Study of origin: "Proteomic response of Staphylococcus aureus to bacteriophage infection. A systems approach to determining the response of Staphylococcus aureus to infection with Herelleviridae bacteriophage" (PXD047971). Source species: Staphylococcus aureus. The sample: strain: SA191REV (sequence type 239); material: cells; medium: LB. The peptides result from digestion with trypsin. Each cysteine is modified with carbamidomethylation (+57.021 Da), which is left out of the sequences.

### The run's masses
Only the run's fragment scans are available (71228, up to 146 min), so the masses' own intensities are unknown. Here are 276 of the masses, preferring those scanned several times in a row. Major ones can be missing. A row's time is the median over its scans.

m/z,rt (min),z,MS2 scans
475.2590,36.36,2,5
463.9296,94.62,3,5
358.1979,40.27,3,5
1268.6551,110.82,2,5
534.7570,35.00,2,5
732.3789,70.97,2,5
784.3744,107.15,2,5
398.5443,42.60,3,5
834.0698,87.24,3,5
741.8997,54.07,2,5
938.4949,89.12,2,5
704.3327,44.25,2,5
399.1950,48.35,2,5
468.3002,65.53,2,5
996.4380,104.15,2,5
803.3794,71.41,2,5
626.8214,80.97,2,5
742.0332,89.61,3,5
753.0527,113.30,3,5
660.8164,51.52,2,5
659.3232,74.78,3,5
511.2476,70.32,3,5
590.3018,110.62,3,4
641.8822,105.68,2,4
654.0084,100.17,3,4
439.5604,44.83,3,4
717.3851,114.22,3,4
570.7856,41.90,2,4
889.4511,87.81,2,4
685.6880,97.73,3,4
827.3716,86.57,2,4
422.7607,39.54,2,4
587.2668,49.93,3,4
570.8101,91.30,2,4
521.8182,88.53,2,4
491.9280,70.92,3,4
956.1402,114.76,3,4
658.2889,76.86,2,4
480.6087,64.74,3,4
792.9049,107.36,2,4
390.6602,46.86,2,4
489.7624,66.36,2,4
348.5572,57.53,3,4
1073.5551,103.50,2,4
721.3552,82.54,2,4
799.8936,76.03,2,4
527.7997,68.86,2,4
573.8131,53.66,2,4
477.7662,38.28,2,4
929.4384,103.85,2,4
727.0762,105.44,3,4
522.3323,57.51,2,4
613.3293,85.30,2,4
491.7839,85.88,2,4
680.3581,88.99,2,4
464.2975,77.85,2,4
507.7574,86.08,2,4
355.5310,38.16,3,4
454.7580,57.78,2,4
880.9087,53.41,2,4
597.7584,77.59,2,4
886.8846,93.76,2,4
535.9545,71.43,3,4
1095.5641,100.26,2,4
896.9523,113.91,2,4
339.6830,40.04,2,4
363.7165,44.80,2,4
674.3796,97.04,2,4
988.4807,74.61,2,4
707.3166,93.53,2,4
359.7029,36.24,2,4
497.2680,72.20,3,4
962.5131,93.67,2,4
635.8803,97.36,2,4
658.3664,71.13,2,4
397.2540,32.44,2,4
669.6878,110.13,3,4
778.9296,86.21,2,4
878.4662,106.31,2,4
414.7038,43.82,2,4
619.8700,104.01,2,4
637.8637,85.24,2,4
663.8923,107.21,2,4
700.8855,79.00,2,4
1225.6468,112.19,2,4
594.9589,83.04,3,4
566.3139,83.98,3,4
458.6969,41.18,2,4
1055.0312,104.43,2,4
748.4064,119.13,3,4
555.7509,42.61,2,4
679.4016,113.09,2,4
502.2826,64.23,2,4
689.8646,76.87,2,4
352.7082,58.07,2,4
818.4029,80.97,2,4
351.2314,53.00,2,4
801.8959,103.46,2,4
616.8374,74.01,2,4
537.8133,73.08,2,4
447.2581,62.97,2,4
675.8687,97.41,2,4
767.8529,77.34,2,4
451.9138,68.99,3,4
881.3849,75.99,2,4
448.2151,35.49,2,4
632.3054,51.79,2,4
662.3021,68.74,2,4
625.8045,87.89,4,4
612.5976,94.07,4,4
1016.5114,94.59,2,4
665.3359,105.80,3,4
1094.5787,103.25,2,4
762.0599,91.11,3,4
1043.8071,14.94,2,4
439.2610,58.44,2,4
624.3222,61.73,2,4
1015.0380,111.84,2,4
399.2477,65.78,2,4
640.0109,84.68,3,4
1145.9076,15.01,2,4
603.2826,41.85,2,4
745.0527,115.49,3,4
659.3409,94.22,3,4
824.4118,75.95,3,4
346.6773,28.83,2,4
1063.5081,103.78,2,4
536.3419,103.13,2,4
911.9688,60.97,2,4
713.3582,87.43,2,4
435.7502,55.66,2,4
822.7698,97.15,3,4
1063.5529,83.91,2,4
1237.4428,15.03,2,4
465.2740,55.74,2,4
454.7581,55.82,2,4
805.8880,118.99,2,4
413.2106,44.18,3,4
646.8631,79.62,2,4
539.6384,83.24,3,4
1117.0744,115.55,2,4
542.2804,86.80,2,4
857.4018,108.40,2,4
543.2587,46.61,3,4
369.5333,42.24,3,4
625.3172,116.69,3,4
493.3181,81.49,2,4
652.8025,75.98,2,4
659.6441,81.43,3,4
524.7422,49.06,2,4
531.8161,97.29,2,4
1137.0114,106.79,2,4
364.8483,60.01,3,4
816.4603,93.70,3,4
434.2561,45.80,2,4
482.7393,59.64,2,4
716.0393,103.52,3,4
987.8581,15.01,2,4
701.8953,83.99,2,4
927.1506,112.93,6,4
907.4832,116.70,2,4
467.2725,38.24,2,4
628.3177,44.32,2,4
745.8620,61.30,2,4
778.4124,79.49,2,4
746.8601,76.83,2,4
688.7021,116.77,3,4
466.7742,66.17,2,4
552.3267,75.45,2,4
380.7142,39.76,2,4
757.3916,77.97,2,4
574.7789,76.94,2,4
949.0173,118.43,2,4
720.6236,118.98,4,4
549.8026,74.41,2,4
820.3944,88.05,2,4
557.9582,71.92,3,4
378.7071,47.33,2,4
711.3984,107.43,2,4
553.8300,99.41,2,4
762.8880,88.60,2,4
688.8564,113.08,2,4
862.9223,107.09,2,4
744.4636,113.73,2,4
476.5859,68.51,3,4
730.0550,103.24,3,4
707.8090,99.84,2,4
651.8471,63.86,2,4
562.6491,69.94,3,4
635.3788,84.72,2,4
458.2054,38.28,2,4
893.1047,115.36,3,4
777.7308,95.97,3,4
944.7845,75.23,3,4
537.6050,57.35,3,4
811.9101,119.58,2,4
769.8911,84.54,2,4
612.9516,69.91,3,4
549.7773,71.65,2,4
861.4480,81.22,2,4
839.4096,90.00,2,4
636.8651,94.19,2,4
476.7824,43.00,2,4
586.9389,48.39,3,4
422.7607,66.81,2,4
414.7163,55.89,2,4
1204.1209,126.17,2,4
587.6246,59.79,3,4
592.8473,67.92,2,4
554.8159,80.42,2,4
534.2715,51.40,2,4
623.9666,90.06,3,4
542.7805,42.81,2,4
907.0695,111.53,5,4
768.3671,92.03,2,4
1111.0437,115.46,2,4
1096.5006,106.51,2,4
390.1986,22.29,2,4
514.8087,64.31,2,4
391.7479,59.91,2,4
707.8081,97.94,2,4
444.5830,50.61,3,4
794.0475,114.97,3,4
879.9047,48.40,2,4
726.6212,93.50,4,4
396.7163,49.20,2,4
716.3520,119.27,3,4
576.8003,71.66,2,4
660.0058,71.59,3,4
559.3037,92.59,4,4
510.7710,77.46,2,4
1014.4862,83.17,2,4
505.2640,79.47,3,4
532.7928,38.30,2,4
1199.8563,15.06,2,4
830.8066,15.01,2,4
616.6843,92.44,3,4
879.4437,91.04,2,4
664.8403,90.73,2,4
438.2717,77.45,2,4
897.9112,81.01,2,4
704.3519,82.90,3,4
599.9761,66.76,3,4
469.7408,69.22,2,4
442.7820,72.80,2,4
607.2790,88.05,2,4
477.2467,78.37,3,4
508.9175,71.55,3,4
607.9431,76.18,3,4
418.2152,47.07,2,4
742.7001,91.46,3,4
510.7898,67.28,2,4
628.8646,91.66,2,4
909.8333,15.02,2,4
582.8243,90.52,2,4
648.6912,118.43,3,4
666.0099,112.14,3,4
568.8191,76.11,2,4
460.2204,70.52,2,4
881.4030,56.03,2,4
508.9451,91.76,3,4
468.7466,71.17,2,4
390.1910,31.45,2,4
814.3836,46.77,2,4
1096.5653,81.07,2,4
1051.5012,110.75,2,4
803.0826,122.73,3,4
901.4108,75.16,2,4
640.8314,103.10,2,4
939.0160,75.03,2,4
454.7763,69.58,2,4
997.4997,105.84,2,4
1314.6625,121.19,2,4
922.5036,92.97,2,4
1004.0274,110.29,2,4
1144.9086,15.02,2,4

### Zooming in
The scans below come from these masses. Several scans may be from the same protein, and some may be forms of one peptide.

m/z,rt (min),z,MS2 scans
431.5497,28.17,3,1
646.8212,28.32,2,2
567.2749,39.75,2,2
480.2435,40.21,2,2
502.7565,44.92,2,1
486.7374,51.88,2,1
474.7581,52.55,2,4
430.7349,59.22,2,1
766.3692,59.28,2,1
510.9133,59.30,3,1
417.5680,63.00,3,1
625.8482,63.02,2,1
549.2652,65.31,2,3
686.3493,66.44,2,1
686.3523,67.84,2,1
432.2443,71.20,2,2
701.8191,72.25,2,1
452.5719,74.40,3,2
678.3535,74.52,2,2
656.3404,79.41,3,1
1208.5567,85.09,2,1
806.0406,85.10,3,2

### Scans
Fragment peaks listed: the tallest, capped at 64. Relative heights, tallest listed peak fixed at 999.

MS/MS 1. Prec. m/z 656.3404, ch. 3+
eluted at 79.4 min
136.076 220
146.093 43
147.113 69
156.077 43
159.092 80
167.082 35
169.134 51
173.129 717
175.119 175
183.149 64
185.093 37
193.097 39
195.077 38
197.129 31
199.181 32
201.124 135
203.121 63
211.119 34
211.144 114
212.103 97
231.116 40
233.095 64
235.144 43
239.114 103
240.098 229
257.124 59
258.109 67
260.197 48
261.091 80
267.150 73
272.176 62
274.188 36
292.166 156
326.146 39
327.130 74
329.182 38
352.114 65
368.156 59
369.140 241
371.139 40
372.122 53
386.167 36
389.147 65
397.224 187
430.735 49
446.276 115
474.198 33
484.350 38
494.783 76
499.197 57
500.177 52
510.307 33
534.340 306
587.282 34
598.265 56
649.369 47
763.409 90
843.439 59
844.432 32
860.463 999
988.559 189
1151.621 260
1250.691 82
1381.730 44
Ranked matches:
* SIQQEMVYKPNDFLVR - 99%
Source protein: Aerobic glycerol-3-phosphate dehydrogenase (glpD, Q99UH2)
Peaks accounted for:
mz,ion
136.076,Imm-Y
173.129,a2
175.119,y1
201.124,b2
203.121,MV-CO internal
212.103,PN internal
231.116,MV internal
233.095,EM-CO internal
240.098,QE-H2O internal
257.124,QQ internal
258.109,QE internal
261.091,EM internal
274.188,y2
292.166,YK internal
327.130,PND internal
329.182,b3
368.156,QQE-H2O internal
371.139,QEM-H2O internal
386.167,QQE internal
389.147,QEM internal
430.735,y7^2
474.198,PNDF internal
494.783,y8^2
534.340,y4
587.282,PNDFL internal
649.369,y5
763.409,y6
843.439,y7-NH3
860.463,y7
988.559,y8
1151.621,y9
1250.691,y10
1381.730,y11

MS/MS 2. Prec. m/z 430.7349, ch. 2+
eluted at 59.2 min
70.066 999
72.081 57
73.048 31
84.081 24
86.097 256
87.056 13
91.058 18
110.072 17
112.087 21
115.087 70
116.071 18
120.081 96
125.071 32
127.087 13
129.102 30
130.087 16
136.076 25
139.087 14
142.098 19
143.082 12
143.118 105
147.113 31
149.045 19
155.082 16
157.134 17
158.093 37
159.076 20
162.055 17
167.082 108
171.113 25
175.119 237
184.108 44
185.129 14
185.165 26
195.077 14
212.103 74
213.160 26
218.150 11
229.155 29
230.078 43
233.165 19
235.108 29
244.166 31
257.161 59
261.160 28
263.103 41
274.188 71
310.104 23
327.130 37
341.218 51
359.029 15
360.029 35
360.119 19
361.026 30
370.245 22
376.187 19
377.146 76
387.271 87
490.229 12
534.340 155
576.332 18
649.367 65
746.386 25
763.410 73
Against scan 1, the neutral mass is about 1106.54 Da lighter. Shared peaks include scan 1's y1, y2, y4, y5 and y6.
Ranked matches:
* PNDFLVR - 99%
Source protein: Aerobic glycerol-3-phosphate dehydrogenase (glpD, Q99UH2)
Peaks accounted for:
mz,ion
70.066,Imm-P
72.081,Imm-V
86.097,Imm-L/I
87.056,Imm-N
112.087,Imm-R-NH3
120.081,Imm-F
158.093,y1-NH3
175.119,y1
184.108,a2
185.165,LV-CO internal
195.077,b2-NH3
212.103,b2
213.160,LV internal
230.078,ND internal
233.165,FL-CO internal
235.108,DF-CO internal
257.161,y2-NH3
261.160,FL internal
263.103,DF internal
274.188,y2
310.104,b3-NH3
327.130,b3
370.245,y3-NH3
376.187,DFL internal
377.146,NDF internal
387.271,y3
490.229,NDFL internal
534.340,y4
649.367,y5
746.386,y6-NH3
763.410,y6

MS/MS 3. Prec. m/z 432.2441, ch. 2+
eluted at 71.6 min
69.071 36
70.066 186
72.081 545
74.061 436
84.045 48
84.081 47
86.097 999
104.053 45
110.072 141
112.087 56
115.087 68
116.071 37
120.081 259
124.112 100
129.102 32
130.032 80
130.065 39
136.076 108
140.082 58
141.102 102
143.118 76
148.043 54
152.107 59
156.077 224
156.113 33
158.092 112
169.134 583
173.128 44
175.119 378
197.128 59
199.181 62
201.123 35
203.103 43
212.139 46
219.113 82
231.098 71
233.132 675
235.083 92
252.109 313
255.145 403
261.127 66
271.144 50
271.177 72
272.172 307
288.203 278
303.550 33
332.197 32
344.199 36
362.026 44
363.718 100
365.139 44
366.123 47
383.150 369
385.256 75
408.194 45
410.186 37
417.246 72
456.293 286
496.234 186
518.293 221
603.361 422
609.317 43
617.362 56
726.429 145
Ranked matches:
* M[Oxidation]IFAIPR - 99%
Source protein: Aerobic glycerol-3-phosphate dehydrogenase (glpD, Q99UH2)
Peaks accounted for:
mz,ion
70.066,Imm-P
86.097,Imm-L/I
104.053,Imm-M
112.087,Imm-R-NH3
120.081,Imm-F
158.092,y1-NH3
175.119,y1
197.128,b2-CH4SO
219.113,FA internal
233.132,a2
255.145,y2-NH3
261.127,b2
272.172,y2
332.197,IFA internal
344.199,b3-CH4SO
385.256,y3
408.194,b3
456.293,y4
603.361,y5
Looks chimeric with: NHMLIAVTELR (3+, m/z 432.91): b2 252.109, y2 288.203, b3 383.150, y3 417.246, b4 496.234, y4 518.293, b5 609.317, y5 617.362

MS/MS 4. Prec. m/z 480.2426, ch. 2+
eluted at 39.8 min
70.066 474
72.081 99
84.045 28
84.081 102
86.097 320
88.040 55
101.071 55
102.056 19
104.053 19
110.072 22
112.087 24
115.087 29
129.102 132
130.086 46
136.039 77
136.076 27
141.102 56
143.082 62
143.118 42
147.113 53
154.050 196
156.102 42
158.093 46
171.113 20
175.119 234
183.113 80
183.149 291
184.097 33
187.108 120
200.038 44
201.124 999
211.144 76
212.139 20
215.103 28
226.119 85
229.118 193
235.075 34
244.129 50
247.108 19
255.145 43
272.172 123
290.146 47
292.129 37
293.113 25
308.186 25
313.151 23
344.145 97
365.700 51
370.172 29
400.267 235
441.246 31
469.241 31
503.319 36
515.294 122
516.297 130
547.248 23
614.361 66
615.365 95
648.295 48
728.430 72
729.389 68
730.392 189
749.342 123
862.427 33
Ranked matches:
* PLTTQEDR - 90%
Source protein: Aerobic glycerol-3-phosphate dehydrogenase (glpD, Q99UH2)
Peaks accounted for:
mz,ion
70.066,Imm-P
84.045,Imm-E-H2O
86.097,Imm-L/I
88.040,Imm-D
101.071,Imm-Q
102.056,Imm-E
112.087,Imm-R-NH3
158.093,y1-NH3
175.119,y1
183.149,a2
211.144,b2
290.146,y2
547.248,y4
648.295,y5
749.342,y6
862.427,y7

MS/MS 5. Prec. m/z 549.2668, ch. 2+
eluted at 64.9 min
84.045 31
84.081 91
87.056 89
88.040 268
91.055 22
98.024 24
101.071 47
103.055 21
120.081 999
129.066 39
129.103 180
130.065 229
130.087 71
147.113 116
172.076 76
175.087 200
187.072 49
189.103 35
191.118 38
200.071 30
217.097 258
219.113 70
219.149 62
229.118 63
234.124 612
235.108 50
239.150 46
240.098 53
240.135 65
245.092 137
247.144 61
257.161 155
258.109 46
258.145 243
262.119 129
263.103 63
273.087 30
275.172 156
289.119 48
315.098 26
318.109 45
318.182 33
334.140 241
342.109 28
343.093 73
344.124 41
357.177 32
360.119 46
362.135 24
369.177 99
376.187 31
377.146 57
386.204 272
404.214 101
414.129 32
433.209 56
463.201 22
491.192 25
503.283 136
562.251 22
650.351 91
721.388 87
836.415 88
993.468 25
Ranked matches:
* NFDAFVEQK - 99%
Source protein: Aerobic glycerol-3-phosphate dehydrogenase (glpD, Q99UH2)
Peaks accounted for:
mz,ion
84.045,Imm-E-H2O
84.081,Imm-K-NH3
87.056,a1
88.040,Imm-D
101.071,Imm-Q
120.081,Imm-F
129.103,y1-H2O
130.087,y1-NH3
147.113,y1
187.072,DA internal
191.118,AF-CO internal
219.113,AF internal
219.149,FV-CO internal
229.118,VE internal
234.124,a2
235.108,FD-CO internal
240.098,EQ-H2O internal
245.092,b2-NH3
247.144,FV internal
257.161,y2-H2O
258.109,EQ internal
258.145,y2-NH3
262.119,b2
263.103,FD internal
275.172,y2
318.182,AFV internal
334.140,FDA internal
357.177,VEQ internal
360.119,b3-NH3
376.187,FVE internal
377.146,b3
386.204,y3-H2O
404.214,y3
433.209,DAFV internal
503.283,y4
650.351,y5
721.388,y6
836.415,y7

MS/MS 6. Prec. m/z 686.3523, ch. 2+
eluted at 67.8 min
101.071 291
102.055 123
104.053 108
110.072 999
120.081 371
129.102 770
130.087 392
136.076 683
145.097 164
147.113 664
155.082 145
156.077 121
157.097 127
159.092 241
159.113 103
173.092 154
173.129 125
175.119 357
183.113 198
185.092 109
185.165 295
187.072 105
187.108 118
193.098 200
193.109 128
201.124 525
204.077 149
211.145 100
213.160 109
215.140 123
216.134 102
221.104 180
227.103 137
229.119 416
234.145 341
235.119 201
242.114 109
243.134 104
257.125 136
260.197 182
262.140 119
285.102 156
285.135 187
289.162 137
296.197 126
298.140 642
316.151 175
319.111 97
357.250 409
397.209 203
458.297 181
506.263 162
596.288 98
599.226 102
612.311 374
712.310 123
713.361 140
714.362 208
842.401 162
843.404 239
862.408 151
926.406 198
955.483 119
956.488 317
Ranked matches:
* HM[Oxidation]AQDIVDLVSK - 99%
Source protein: Aerobic glycerol-3-phosphate dehydrogenase (glpD, Q99UH2)
Peaks accounted for:
mz,ion
101.071,Imm-Q
104.053,Imm-M
110.072,Imm-H
129.102,y1-H2O
130.087,y1-NH3
147.113,y1
216.134,y2-H2O
221.104,b2-CH4SO
234.145,y2
285.102,b2
599.226,b5
712.310,b6
862.408,b8-CH4SO
926.406,b8

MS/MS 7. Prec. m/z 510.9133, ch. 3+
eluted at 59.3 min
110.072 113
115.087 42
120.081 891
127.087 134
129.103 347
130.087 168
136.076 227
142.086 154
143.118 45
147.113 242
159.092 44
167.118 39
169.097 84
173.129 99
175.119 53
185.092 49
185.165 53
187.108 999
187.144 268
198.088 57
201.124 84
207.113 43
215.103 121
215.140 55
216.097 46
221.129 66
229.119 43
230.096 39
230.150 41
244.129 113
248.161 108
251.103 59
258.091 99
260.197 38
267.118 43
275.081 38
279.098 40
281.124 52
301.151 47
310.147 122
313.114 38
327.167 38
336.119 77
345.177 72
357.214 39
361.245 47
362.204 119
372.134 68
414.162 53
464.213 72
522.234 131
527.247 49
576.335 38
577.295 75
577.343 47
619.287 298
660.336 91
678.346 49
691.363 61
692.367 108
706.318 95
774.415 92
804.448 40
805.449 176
Ranked matches:
* KDYGLTFSPCNTK - 99%
Source protein: Aerobic glycerol-3-phosphate dehydrogenase (glpD, Q99UH2)
Peaks accounted for:
mz,ion
120.081,Imm-F
129.103,y1-H2O
130.087,y1-NH3
136.076,Imm-Y
147.113,y1
230.150,y2-H2O
244.129,b2
248.161,y2
310.147,y5^2
336.119,DYG internal
345.177,y3-NH3
362.204,y3
372.134,PCN internal
464.213,b4
522.234,y4
577.295,b5
619.287,y5
660.336,b6-H2O
678.346,b6
706.318,y6
Looks chimeric with: DVLDNTTLK (2+, m/z 509.77): b2 215.103, y2 260.197, y3 361.245, y5 576.335, y6 691.363, y7 804.448

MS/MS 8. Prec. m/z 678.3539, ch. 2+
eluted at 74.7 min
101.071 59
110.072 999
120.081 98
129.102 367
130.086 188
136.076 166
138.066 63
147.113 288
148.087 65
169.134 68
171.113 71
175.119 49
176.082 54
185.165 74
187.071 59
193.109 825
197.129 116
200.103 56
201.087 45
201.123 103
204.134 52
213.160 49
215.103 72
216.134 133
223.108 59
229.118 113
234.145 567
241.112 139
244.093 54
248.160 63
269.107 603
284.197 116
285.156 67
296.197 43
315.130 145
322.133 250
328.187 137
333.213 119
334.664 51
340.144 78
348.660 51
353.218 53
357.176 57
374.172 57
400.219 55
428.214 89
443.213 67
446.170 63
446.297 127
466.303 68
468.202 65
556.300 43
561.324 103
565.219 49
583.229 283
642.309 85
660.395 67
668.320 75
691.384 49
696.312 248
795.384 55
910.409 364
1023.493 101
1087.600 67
Compared with scan 6, the neutral mass is about 16.00 Da lighter. The peaks in common include scan 6's y1 and y2. Moved by the same mass: that scan's b2 to 269.107, b5 to 583.229, b6 to 696.312, b8 to 910.409.
Ranked matches:
* HMAQDIVDLVSK - 99%
Source protein: Aerobic glycerol-3-phosphate dehydrogenase (glpD, Q99UH2)
Peaks accounted for:
mz,ion
101.071,Imm-Q
110.072,Imm-H
129.102,y1-H2O
130.086,y1-NH3
147.113,y1
185.165,IV-CO internal
200.103,AQ internal
201.123,DI-CO internal
213.160,IV internal
215.103,VD internal
216.134,y2-H2O
229.118,DI internal
234.145,y2
241.112,a2
244.093,QD internal
269.107,b2
315.130,AQD internal
322.133,b3-H2O
328.187,DIV internal
333.213,y3
340.144,b3
348.660,b6^2
357.176,QDI internal
428.214,AQDI internal
443.213,DIVD internal
446.170,MAQD internal
446.297,y4
468.202,b4
561.324,y5
565.219,b5-H2O
583.229,b5
660.395,y6
668.320,a6
696.312,b6
795.384,b7
910.409,b8
1023.493,b9
1087.600,y10

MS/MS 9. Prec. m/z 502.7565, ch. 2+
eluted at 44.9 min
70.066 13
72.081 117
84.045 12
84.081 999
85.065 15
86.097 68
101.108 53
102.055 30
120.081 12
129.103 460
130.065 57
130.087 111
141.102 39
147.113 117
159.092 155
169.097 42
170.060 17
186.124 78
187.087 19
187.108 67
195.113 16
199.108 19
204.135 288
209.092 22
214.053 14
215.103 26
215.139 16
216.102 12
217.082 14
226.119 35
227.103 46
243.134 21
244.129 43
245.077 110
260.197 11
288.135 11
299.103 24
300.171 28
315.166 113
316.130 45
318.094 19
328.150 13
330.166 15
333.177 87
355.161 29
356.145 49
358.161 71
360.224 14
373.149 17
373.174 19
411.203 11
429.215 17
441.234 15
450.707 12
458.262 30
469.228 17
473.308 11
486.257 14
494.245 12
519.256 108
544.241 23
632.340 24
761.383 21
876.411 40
Ranked matches:
* KDEIWEGK - 99%
Source protein: Aerobic glycerol-3-phosphate dehydrogenase (glpD, Q99UH2)
Peaks accounted for:
mz,ion
84.045,Imm-E-H2O
84.081,Imm-K-NH3
86.097,Imm-L/I
101.108,a1
102.055,Imm-E
129.103,y1-H2O
130.087,y1-NH3
147.113,y1
159.092,Imm-W
186.124,y2-H2O
187.108,y2-NH3
204.135,y2
226.119,b2-H2O
227.103,b2-NH3
244.129,b2
315.166,y3-H2O
333.177,y3
355.161,b3-H2O
356.145,b3-NH3
358.161,DEI internal
373.149,WEG internal
373.174,b3
411.203,EIW-H2O internal
429.215,EIW internal
458.262,a4
469.228,b4-NH3
486.257,b4
494.245,precursor-NH3^2
519.256,y4
544.241,DEIW internal
632.340,y5
761.383,y6
876.411,y7

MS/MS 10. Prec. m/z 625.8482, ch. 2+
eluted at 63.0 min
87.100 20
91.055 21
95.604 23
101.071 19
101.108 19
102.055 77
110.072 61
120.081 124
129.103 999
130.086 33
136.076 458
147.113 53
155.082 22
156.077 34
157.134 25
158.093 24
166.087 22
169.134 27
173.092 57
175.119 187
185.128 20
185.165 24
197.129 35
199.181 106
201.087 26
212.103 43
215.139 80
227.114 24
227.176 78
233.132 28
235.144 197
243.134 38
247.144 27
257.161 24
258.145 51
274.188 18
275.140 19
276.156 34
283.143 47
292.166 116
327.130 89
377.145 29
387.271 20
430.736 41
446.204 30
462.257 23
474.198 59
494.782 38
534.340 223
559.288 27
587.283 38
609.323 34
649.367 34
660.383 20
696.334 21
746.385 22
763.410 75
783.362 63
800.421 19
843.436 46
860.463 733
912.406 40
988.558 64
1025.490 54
Against scan 2, the neutral mass is about 390.23 Da heavier. Recurring here: that scan's y1, y2, y3, y4, y5 and y6.
Ranked matches:
* VYKPNDFLVR - 99%
Source protein: Aerobic glycerol-3-phosphate dehydrogenase (glpD, Q99UH2)
Peaks accounted for:
mz,ion
101.108,Imm-K
120.081,Imm-F
136.076,Imm-Y
158.093,y1-NH3
175.119,y1
212.103,PN internal
235.144,a2
257.161,y2-NH3
274.188,y2
292.166,YK internal
327.130,PND internal
377.145,NDF internal
387.271,y3
430.736,y7^2
474.198,PNDF internal
494.782,y8^2
534.340,y4
587.283,PNDFL internal
649.367,y5
746.385,y6-NH3
763.410,y6
843.436,y7-NH3
860.463,y7
988.558,y8

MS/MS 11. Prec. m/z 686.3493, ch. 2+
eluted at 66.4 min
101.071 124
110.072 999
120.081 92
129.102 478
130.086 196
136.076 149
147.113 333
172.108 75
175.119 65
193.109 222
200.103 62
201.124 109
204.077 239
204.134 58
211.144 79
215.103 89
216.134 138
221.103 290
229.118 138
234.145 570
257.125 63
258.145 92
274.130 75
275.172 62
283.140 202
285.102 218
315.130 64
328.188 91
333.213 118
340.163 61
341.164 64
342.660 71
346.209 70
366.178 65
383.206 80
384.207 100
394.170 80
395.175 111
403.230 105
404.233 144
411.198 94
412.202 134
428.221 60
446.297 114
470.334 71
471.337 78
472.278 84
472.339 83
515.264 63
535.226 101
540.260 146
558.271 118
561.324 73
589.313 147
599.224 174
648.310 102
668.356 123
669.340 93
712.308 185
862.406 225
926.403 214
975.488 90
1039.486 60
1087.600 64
The same precursor as scan 6. Recurring here: scan 6's b2, b5, b6, b8, y1 and y2.
Ranked matches:
* HM[Oxidation]AQDIVDLVSK - 99%
Source protein: Aerobic glycerol-3-phosphate dehydrogenase (glpD, Q99UH2)
Peaks accounted for:
mz,ion
101.071,Imm-Q
110.072,Imm-H
129.102,y1-H2O
130.086,y1-NH3
147.113,y1
216.134,y2-H2O
221.103,b2-CH4SO
234.145,y2
285.102,b2
315.130,AQD internal
328.188,DIV internal
333.213,y3
446.297,y4
535.226,b5-CH4SO
561.324,y5
599.224,b5
648.310,b6-CH4SO
712.308,b6
862.406,b8-CH4SO
926.403,b8
975.488,b9-CH4SO
1039.486,b9
1087.600,y10

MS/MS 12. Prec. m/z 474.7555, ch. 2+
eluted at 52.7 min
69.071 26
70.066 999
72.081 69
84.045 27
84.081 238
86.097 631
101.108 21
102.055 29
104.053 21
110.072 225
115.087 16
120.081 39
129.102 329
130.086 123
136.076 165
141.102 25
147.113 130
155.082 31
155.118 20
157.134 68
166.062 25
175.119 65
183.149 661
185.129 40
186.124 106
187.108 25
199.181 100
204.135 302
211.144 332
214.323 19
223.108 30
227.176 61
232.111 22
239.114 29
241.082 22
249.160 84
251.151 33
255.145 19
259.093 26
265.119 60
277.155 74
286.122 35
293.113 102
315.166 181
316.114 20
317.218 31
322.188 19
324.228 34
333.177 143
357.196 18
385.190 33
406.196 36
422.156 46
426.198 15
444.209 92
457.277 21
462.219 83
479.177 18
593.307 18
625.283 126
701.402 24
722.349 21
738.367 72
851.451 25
Ranked matches:
* PLIYEEGK - 99%
Source protein: Aerobic glycerol-3-phosphate dehydrogenase (glpD, Q99UH2)
Peaks accounted for:
mz,ion
70.066,Imm-P
84.045,Imm-E-H2O
84.081,Imm-K-NH3
86.097,Imm-L/I
101.108,Imm-K
102.055,Imm-E
129.102,y1-H2O
130.086,y1-NH3
136.076,Imm-Y
147.113,y1
183.149,a2
186.124,y2-H2O
187.108,y2-NH3
199.181,LI-CO internal
204.135,y2
211.144,b2
227.176,LI internal
241.082,EE-H2O internal
249.160,IY-CO internal
259.093,EE internal
265.119,YE-CO internal
277.155,IY internal
293.113,YE internal
315.166,y3-H2O
316.114,EEG internal
324.228,b3
333.177,y3
406.196,IYE internal
422.156,YEE internal
444.209,y4-H2O
462.219,y4
479.177,YEEG internal
625.283,y5
738.367,y6
851.451,y7

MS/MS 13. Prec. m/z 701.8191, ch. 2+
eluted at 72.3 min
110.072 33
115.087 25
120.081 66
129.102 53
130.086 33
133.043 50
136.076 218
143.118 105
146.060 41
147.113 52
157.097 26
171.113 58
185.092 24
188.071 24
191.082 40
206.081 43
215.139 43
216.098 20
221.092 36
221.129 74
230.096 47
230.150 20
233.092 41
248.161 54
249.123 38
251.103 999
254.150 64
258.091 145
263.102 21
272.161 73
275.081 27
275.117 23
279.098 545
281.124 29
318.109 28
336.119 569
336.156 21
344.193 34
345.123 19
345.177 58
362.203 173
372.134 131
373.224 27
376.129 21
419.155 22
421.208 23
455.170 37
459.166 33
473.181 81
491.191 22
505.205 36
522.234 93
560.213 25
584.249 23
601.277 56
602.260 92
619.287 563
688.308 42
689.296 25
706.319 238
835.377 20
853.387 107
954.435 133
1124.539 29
Relative to scan 7, the neutral mass is about 128.09 Da lighter. The peaks in common include scan 7's y1, y2, y3, y4, y5 and y6. Shifted by that mass: that scan's b4 to 336.119 (b3 here).
Ranked matches:
* DYGLTFSPCNTK - 99%
Source protein: Aerobic glycerol-3-phosphate dehydrogenase (glpD, Q99UH2)
Peaks accounted for:
mz,ion
120.081,Imm-F
129.102,y1-H2O
130.086,y1-NH3
133.043,Imm-C(cam)
136.076,Imm-Y
143.118,GL-CO internal
147.113,y1
157.097,SP-CO internal
171.113,GL internal
185.092,SP internal
215.139,LT internal
216.098,NT internal
221.092,YG internal
221.129,TF-CO internal
230.096,PC-CO internal
230.150,y2-H2O
248.161,y2
249.123,TF internal
251.103,a2
254.150,GLT-H2O internal
258.091,PC internal
272.161,GLT internal
275.081,CN internal
279.098,b2
318.109,b3-H2O
336.119,b3
336.156,TFS internal
344.193,y3-H2O
345.123,SPC internal
345.177,y3-NH3
362.203,y3
372.134,PCN internal
376.129,CNT internal
459.166,SPCN internal
473.181,PCNT internal
505.205,y4-NH3
522.234,y4
601.277,y5-H2O
602.260,y5-NH3
619.287,y5
688.308,y6-H2O
689.296,y6-NH3
706.319,y6
835.377,y7-H2O
853.387,y7
954.435,y8
1124.539,y10

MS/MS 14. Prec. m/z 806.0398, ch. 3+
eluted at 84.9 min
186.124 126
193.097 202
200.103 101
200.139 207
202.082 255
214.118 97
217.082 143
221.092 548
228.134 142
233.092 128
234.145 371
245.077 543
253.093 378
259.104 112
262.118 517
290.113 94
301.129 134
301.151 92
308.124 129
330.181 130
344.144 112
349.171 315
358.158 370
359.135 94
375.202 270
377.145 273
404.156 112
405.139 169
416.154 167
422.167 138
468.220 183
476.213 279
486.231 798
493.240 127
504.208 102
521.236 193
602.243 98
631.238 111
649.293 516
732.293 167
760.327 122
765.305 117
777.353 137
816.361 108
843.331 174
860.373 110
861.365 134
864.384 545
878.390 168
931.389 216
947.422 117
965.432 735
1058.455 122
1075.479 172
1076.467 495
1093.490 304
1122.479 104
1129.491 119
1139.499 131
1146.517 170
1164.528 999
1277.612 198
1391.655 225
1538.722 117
Ranked matches:
* YGSNVDELFNIAQTSQYHDSK - 99%
Source protein: Aerobic glycerol-3-phosphate dehydrogenase (glpD, Q99UH2)
Peaks accounted for:
mz,ion
186.124,NV-CO internal
193.097,a2
200.103,AQ internal
200.139,NI-CO internal
202.082,SN internal
214.118,NV internal
217.082,DE-CO internal
221.092,b2
228.134,NI internal
234.145,y2
245.077,DE internal
253.093,HD internal
259.104,GSN internal
262.118,FN internal
290.113,b3-H2O
301.129,YH internal
301.151,SNV internal
308.124,b3
344.144,VDE internal
349.171,y3
358.158,DEL internal
375.202,LFN internal
404.156,b4-H2O
405.139,b4-NH3
416.154,YHD internal
422.167,b4
468.220,y4-H2O
486.231,y4
493.240,a5
504.208,b5-NH3
521.236,b5
649.293,y5
760.327,y6-NH3
765.305,b7
777.353,y6
860.373,b8-H2O
861.365,b8-NH3
864.384,y7
878.390,b8
947.422,y8-H2O
965.432,y8
1075.479,y9-H2O
1076.467,y9-NH3
1093.490,y9
1122.479,b10-NH3
1139.499,b10
1146.517,y10-H2O
1164.528,y10
1277.612,y11
1391.655,y12
1538.722,y13

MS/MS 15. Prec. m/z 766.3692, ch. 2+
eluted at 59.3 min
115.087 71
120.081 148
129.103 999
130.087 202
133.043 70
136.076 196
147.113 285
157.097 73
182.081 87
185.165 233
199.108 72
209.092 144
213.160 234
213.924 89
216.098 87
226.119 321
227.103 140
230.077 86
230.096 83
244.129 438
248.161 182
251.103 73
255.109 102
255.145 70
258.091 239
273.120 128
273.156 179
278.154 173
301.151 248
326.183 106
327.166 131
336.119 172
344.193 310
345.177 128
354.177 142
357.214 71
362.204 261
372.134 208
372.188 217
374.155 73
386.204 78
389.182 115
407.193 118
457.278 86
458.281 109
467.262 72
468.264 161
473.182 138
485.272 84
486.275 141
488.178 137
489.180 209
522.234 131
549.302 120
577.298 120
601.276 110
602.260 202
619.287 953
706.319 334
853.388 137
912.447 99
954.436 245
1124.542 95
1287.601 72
Ranked matches:
* KDYGLTFSPCNTK isolated at M+1 - 99%
Source protein: Aerobic glycerol-3-phosphate dehydrogenase (glpD, Q99UH2)
Peaks accounted for:
mz,ion
120.081,Imm-F
129.103,y1-H2O
130.087,y1-NH3
133.043,Imm-C(cam)
136.076,Imm-Y
147.113,y1
216.098,NT internal
226.119,b2-H2O
227.103,b2-NH3
230.096,PC-CO internal
244.129,b2
248.161,y2
258.091,PC internal
336.119,DYG internal
344.193,y3-H2O
345.177,y3-NH3
362.204,y3
372.134,PCN internal
389.182,b3-H2O
407.193,b3
473.182,PCNT internal
522.234,y4
549.302,a5
577.298,b5
601.276,y5-H2O
602.260,y5-NH3
619.287,y5
706.319,y6
853.388,y7
912.447,b8
954.436,y8
1124.542,y10
1287.601,y11

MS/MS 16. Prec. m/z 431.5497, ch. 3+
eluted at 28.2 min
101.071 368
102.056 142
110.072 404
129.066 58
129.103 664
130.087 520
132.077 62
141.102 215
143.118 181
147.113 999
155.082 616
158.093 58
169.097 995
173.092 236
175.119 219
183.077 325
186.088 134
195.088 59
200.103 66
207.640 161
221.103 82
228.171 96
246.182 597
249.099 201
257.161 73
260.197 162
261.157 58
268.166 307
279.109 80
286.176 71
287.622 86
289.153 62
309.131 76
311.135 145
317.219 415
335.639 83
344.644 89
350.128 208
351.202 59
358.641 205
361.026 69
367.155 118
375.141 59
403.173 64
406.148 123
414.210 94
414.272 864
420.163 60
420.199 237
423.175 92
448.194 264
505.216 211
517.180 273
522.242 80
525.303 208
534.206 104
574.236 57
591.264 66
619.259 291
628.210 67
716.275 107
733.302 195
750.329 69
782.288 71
Ranked matches:
* EAQHGNNQPAVK - 90%
Source protein: Aerobic glycerol-3-phosphate dehydrogenase (glpD, Q99UH2)
Peaks accounted for:
mz,ion
101.071,Imm-Q
102.056,a1
110.072,Imm-H
129.103,y1-H2O
130.087,y1-NH3
141.102,PA-CO internal
147.113,y1
169.097,PA internal
173.092,a2
183.077,b2-H2O
195.088,HG internal
200.103,AQ internal
207.640,y4^2
228.171,y2-H2O
246.182,y2
268.166,PAV internal
309.131,HGN internal
311.135,b3-H2O
317.219,y3
367.155,b7-H2O^2
414.272,y4
423.175,HGNN internal
448.194,b4-H2O
505.216,b5-H2O
525.303,y5-NH3
619.259,b6-H2O
733.302,b7-H2O

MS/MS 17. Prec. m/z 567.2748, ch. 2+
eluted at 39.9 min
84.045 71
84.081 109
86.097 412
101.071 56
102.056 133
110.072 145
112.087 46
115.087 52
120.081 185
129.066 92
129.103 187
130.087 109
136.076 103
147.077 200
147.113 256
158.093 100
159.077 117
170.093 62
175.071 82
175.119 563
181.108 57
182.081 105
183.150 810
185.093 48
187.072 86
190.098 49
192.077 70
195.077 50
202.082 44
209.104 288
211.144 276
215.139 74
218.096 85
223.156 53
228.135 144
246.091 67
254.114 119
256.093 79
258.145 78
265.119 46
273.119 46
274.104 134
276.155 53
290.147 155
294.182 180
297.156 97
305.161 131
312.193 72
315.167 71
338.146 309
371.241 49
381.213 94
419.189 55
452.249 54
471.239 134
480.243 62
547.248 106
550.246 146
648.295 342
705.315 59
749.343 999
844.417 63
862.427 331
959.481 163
Compared with scan 4, the neutral mass is about 174.06 Da heavier. Recurring here: scan 4's y1, y2, y4, y5, y6 and y7.
Ranked matches:
* SSPLTTQEDR - 99%
Source protein: Aerobic glycerol-3-phosphate dehydrogenase (glpD, Q99UH2)
Peaks accounted for:
mz,ion
84.045,Imm-E-H2O
86.097,Imm-L/I
101.071,Imm-Q
102.056,Imm-E
112.087,Imm-R-NH3
147.077,a2
158.093,y1-NH3
175.071,b2
175.119,y1
183.150,PL-CO internal
185.093,SP internal
211.144,PL internal
215.139,LT internal
254.114,b3-H2O
273.119,y2-NH3
290.147,y2
294.182,PLT-H2O internal
312.193,PLT internal
419.189,y3
471.239,y8-H2O^2
480.243,y8^2
547.248,y4
648.295,y5
749.343,y6
862.427,y7
959.481,y8

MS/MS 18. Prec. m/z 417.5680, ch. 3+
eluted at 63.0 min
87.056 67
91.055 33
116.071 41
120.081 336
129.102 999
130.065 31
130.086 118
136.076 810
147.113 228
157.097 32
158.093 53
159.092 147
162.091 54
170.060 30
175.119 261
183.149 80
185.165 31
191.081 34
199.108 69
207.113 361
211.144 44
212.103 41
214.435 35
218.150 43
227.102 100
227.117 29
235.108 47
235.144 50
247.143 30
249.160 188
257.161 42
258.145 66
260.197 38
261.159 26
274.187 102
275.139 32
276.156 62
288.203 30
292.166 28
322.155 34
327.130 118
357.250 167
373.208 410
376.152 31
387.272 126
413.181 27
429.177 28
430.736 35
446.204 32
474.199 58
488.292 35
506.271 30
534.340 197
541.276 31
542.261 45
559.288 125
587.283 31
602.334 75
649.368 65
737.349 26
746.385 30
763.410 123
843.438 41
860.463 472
Same neutral mass as scan 10, at another charge and at about the same time. Recurring here: that scan's y1, y2, y3, y4, y5, y6, y7 and y7^2.
Ranked matches:
* VYKPNDFLVR - 99%
Source protein: Aerobic glycerol-3-phosphate dehydrogenase (glpD, Q99UH2)
Peaks accounted for:
mz,ion
87.056,Imm-N
120.081,Imm-F
136.076,Imm-Y
158.093,y1-NH3
175.119,y1
212.103,PN internal
235.144,a2
257.161,y2-NH3
261.159,FL internal
274.187,y2
292.166,YK internal
327.130,PND internal
387.272,y3
430.736,y7^2
474.199,PNDF internal
488.292,b4
534.340,y4
587.283,PNDFL internal
602.334,b5
649.368,y5
746.385,y6-NH3
763.410,y6
843.438,y7-NH3
860.463,y7

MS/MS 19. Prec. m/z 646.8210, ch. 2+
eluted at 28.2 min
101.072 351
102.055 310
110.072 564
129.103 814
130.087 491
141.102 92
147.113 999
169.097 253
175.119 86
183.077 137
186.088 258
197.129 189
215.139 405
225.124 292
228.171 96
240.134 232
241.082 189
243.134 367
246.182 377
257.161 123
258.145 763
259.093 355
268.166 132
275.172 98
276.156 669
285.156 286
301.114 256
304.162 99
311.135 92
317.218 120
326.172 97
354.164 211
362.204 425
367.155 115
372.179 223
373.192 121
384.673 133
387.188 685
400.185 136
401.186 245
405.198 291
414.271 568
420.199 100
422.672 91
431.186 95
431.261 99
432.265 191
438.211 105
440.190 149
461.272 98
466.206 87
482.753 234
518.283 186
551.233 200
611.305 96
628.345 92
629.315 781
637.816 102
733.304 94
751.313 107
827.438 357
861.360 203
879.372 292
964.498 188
The same neutral mass as scan 16, at another charge and at about the same time. The peaks in common include scan 16's y1, y2, y3 and y4.
Ranked matches:
* EAQHGNNQPAVK - 99%
Source protein: Aerobic glycerol-3-phosphate dehydrogenase (glpD, Q99UH2)
Peaks accounted for:
mz,ion
101.072,Imm-Q
102.055,a1
110.072,Imm-H
129.103,y1-H2O
130.087,y1-NH3
147.113,y1
183.077,b2-H2O
228.171,y2-H2O
246.182,y2
268.166,PAV internal
311.135,b3-H2O
317.218,y3
367.155,b7-H2O^2
414.271,y4
431.186,b8-H2O^2
438.211,a4
440.190,b8^2
466.206,b4
482.753,y9^2
637.816,precursor-H2O^2
733.304,b7-H2O
751.313,b7
827.438,y8
861.360,b8-H2O
879.372,b8
964.498,y9

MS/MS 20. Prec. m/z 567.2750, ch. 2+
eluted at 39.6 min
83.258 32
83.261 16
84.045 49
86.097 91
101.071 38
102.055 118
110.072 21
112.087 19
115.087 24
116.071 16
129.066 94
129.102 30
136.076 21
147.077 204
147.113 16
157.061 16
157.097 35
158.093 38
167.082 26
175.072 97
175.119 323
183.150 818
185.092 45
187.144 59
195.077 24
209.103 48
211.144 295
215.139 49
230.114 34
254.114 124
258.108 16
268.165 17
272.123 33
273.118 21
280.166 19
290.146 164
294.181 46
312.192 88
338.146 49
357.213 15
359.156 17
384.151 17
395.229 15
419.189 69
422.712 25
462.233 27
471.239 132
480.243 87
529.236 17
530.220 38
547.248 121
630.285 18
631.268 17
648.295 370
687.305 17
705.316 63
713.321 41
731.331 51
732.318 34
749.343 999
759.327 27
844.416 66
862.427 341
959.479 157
Same precursor as scan 17 and at about the same time. Recurring here: scan 17's y2, y3, y4, y5, y6, y7, y8 and y8^2.
Ranked matches:
* SSPLTTQEDR - 99%
Source protein: Aerobic glycerol-3-phosphate dehydrogenase (glpD, Q99UH2)
Peaks accounted for:
mz,ion
84.045,Imm-E-H2O
86.097,Imm-L/I
101.071,Imm-Q
102.055,Imm-E
112.087,Imm-R-NH3
147.077,a2
157.061,b2-H2O
157.097,SP-CO internal
158.093,y1-NH3
167.082,SP-H2O internal
175.072,b2
175.119,y1
183.150,PL-CO internal
185.092,SP internal
187.144,LT-CO internal
211.144,PL internal
215.139,LT internal
230.114,TQ internal
254.114,b3-H2O
258.108,QE internal
272.123,b3
273.118,y2-NH3
290.146,y2
294.181,PLT-H2O internal
312.192,PLT internal
359.156,TQE internal
419.189,y3
422.712,y7-H2O^2
471.239,y8-H2O^2
480.243,y8^2
529.236,y4-H2O
530.220,y4-NH3
547.248,y4
630.285,y5-H2O
631.268,y5-NH3
648.295,y5
731.331,y6-H2O
732.318,y6-NH3
749.343,y6
862.427,y7
959.479,y8

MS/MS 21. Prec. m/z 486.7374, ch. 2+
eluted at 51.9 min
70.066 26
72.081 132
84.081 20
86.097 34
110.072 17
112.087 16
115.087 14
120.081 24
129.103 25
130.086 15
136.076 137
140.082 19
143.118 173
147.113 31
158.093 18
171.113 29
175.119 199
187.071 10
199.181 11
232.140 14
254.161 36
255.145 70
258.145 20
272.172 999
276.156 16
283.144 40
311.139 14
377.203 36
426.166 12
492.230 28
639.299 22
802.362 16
Ranked matches:
* AVYFDTEK - 95%
Source protein: Aerobic glycerol-3-phosphate dehydrogenase (glpD, Q99UH2)
Peaks accounted for:
mz,ion
72.081,Imm-V
84.081,Imm-K-NH3
120.081,Imm-F
129.103,y1-H2O
130.086,y1-NH3
136.076,Imm-Y
143.118,a2
147.113,y1
171.113,b2
258.145,y2-H2O
276.156,y2
377.203,y3
426.166,YFD internal
492.230,y4
639.299,y5
802.362,y6

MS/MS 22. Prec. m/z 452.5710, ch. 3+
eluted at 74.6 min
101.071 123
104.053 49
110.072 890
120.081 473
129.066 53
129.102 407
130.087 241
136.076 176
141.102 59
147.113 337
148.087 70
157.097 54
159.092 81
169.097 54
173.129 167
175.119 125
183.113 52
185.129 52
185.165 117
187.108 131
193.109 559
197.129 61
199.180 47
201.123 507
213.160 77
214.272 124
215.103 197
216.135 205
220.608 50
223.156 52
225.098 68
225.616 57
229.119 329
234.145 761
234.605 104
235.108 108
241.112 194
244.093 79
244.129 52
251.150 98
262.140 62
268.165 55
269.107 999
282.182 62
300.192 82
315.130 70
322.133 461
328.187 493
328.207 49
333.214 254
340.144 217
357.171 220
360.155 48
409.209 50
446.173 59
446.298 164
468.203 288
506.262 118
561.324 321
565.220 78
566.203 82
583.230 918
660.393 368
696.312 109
Same neutral mass as scan 8, at another charge and at about the same time. Recurring here: scan 8's b5, b6, y1, y2, y3, y4, y5 and y6.
Ranked matches:
* HMAQDIVDLVSK - 99%
Source protein: Aerobic glycerol-3-phosphate dehydrogenase (glpD, Q99UH2)
Peaks accounted for:
mz,ion
101.071,Imm-Q
104.053,Imm-M
110.072,Imm-H
129.102,y1-H2O
130.087,y1-NH3
147.113,y1
169.097,VS-H2O internal
185.165,IV-CO internal
187.108,VS internal
201.123,DI-CO internal
213.160,IV internal
215.103,VD internal
216.135,y2-H2O
229.119,DI internal
234.145,y2
234.605,b4^2
241.112,a2
244.093,QD internal
269.107,b2
282.182,LVS-H2O internal
300.192,LVS internal
315.130,AQD internal
322.133,b3-H2O
328.187,DIV internal
333.214,y3
340.144,b3
446.173,MAQD internal
446.298,y4
468.203,b4
561.324,y5
565.220,b5-H2O
566.203,b5-NH3
583.230,b5
660.393,y6
696.312,b6

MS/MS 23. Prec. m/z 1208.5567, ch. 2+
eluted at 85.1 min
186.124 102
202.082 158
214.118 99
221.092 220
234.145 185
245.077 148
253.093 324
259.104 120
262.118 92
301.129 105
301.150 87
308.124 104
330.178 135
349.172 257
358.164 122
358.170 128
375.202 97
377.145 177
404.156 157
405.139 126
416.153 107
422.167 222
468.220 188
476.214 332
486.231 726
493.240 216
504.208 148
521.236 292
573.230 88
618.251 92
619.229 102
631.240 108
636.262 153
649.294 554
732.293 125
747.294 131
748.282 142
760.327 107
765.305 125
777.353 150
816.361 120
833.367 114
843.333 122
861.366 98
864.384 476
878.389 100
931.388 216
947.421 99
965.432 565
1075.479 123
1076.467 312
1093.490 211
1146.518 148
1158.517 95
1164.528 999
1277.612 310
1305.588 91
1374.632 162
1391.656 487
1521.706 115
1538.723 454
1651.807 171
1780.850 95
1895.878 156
The same neutral mass as scan 14, in a different charge state and at about the same time. Recurring here: scan 14's y6, y7, y8, y9, y10, y11, y12 and y13.
Ranked matches:
* YGSNVDELFNIAQTSQYHDSK - 98%
Source protein: Aerobic glycerol-3-phosphate dehydrogenase (glpD, Q99UH2)
Peaks accounted for:
mz,ion
186.124,NV-CO internal
202.082,SN internal
214.118,NV internal
221.092,b2
234.145,y2
245.077,DE internal
253.093,HD internal
259.104,GSN internal
262.118,FN internal
301.129,YH internal
301.150,SNV internal
308.124,b3
349.172,y3
358.164,DEL internal
358.170,GSNV internal
375.202,LFN internal
404.156,b4-H2O
405.139,b4-NH3
422.167,b4
468.220,y4-H2O
486.231,y4
493.240,a5
504.208,b5-NH3
521.236,b5
618.251,b6-H2O
636.262,b6
649.294,y5
747.294,b7-H2O
748.282,b7-NH3
760.327,y6-NH3
765.305,b7
777.353,y6
861.366,b8-NH3
864.384,y7
878.389,b8
947.421,y8-H2O
965.432,y8
1075.479,y9-H2O
1076.467,y9-NH3
1093.490,y9
1146.518,y10-H2O
1164.528,y10
1277.612,y11
1374.632,y12-NH3
1391.656,y12
1521.706,y13-NH3
1538.723,y13
1651.807,y14
1780.850,y15
1895.878,y16

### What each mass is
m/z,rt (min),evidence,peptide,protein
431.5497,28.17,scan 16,EAQHGNNQPAVK,glpD
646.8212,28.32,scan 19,EAQHGNNQPAVK,glpD
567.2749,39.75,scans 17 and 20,SSPLTTQEDR,glpD
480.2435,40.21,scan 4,PLTTQEDR,glpD
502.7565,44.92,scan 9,KDEIWEGK,glpD
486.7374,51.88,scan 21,AVYFDTEK,glpD
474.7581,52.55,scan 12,PLIYEEGK,glpD
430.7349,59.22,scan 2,PNDFLVR,glpD
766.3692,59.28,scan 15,KDYGLTFSPCNTK isolated at M+1,glpD
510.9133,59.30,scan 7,KDYGLTFSPCNTK,glpD
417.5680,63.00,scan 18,VYKPNDFLVR,glpD
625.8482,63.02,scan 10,VYKPNDFLVR,glpD
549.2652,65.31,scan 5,NFDAFVEQK,glpD
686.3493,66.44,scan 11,HM[Oxidation]AQDIVDLVSK,glpD
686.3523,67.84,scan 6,HM[Oxidation]AQDIVDLVSK,glpD
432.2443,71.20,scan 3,M[Oxidation]IFAIPR,glpD
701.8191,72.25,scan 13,DYGLTFSPCNTK,glpD
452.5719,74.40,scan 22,HMAQDIVDLVSK,glpD
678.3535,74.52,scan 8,HMAQDIVDLVSK,glpD
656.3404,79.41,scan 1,SIQQEMVYKPNDFLVR,glpD
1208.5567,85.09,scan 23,YGSNVDELFNIAQTSQYHDSK,glpD
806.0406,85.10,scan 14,YGSNVDELFNIAQTSQYHDSK,glpD

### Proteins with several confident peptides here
- Scans 1, 2, 3, 4, 5, 6, 7, 8, 9, 10, 11, 12, 13, 14, 15, 16, 17, 18, 19, 20, 21, 22 and 23: 15 peptides of Aerobic glycerol-3-phosphate dehydrogenase (glpD, Q99UH2). These scans cover residues 269-276, 280-286, 304-313, 343-350, 358-365, 381-392, 396-408, 422-430, 451-471, 483-498 and 545-556 of its 557 residues.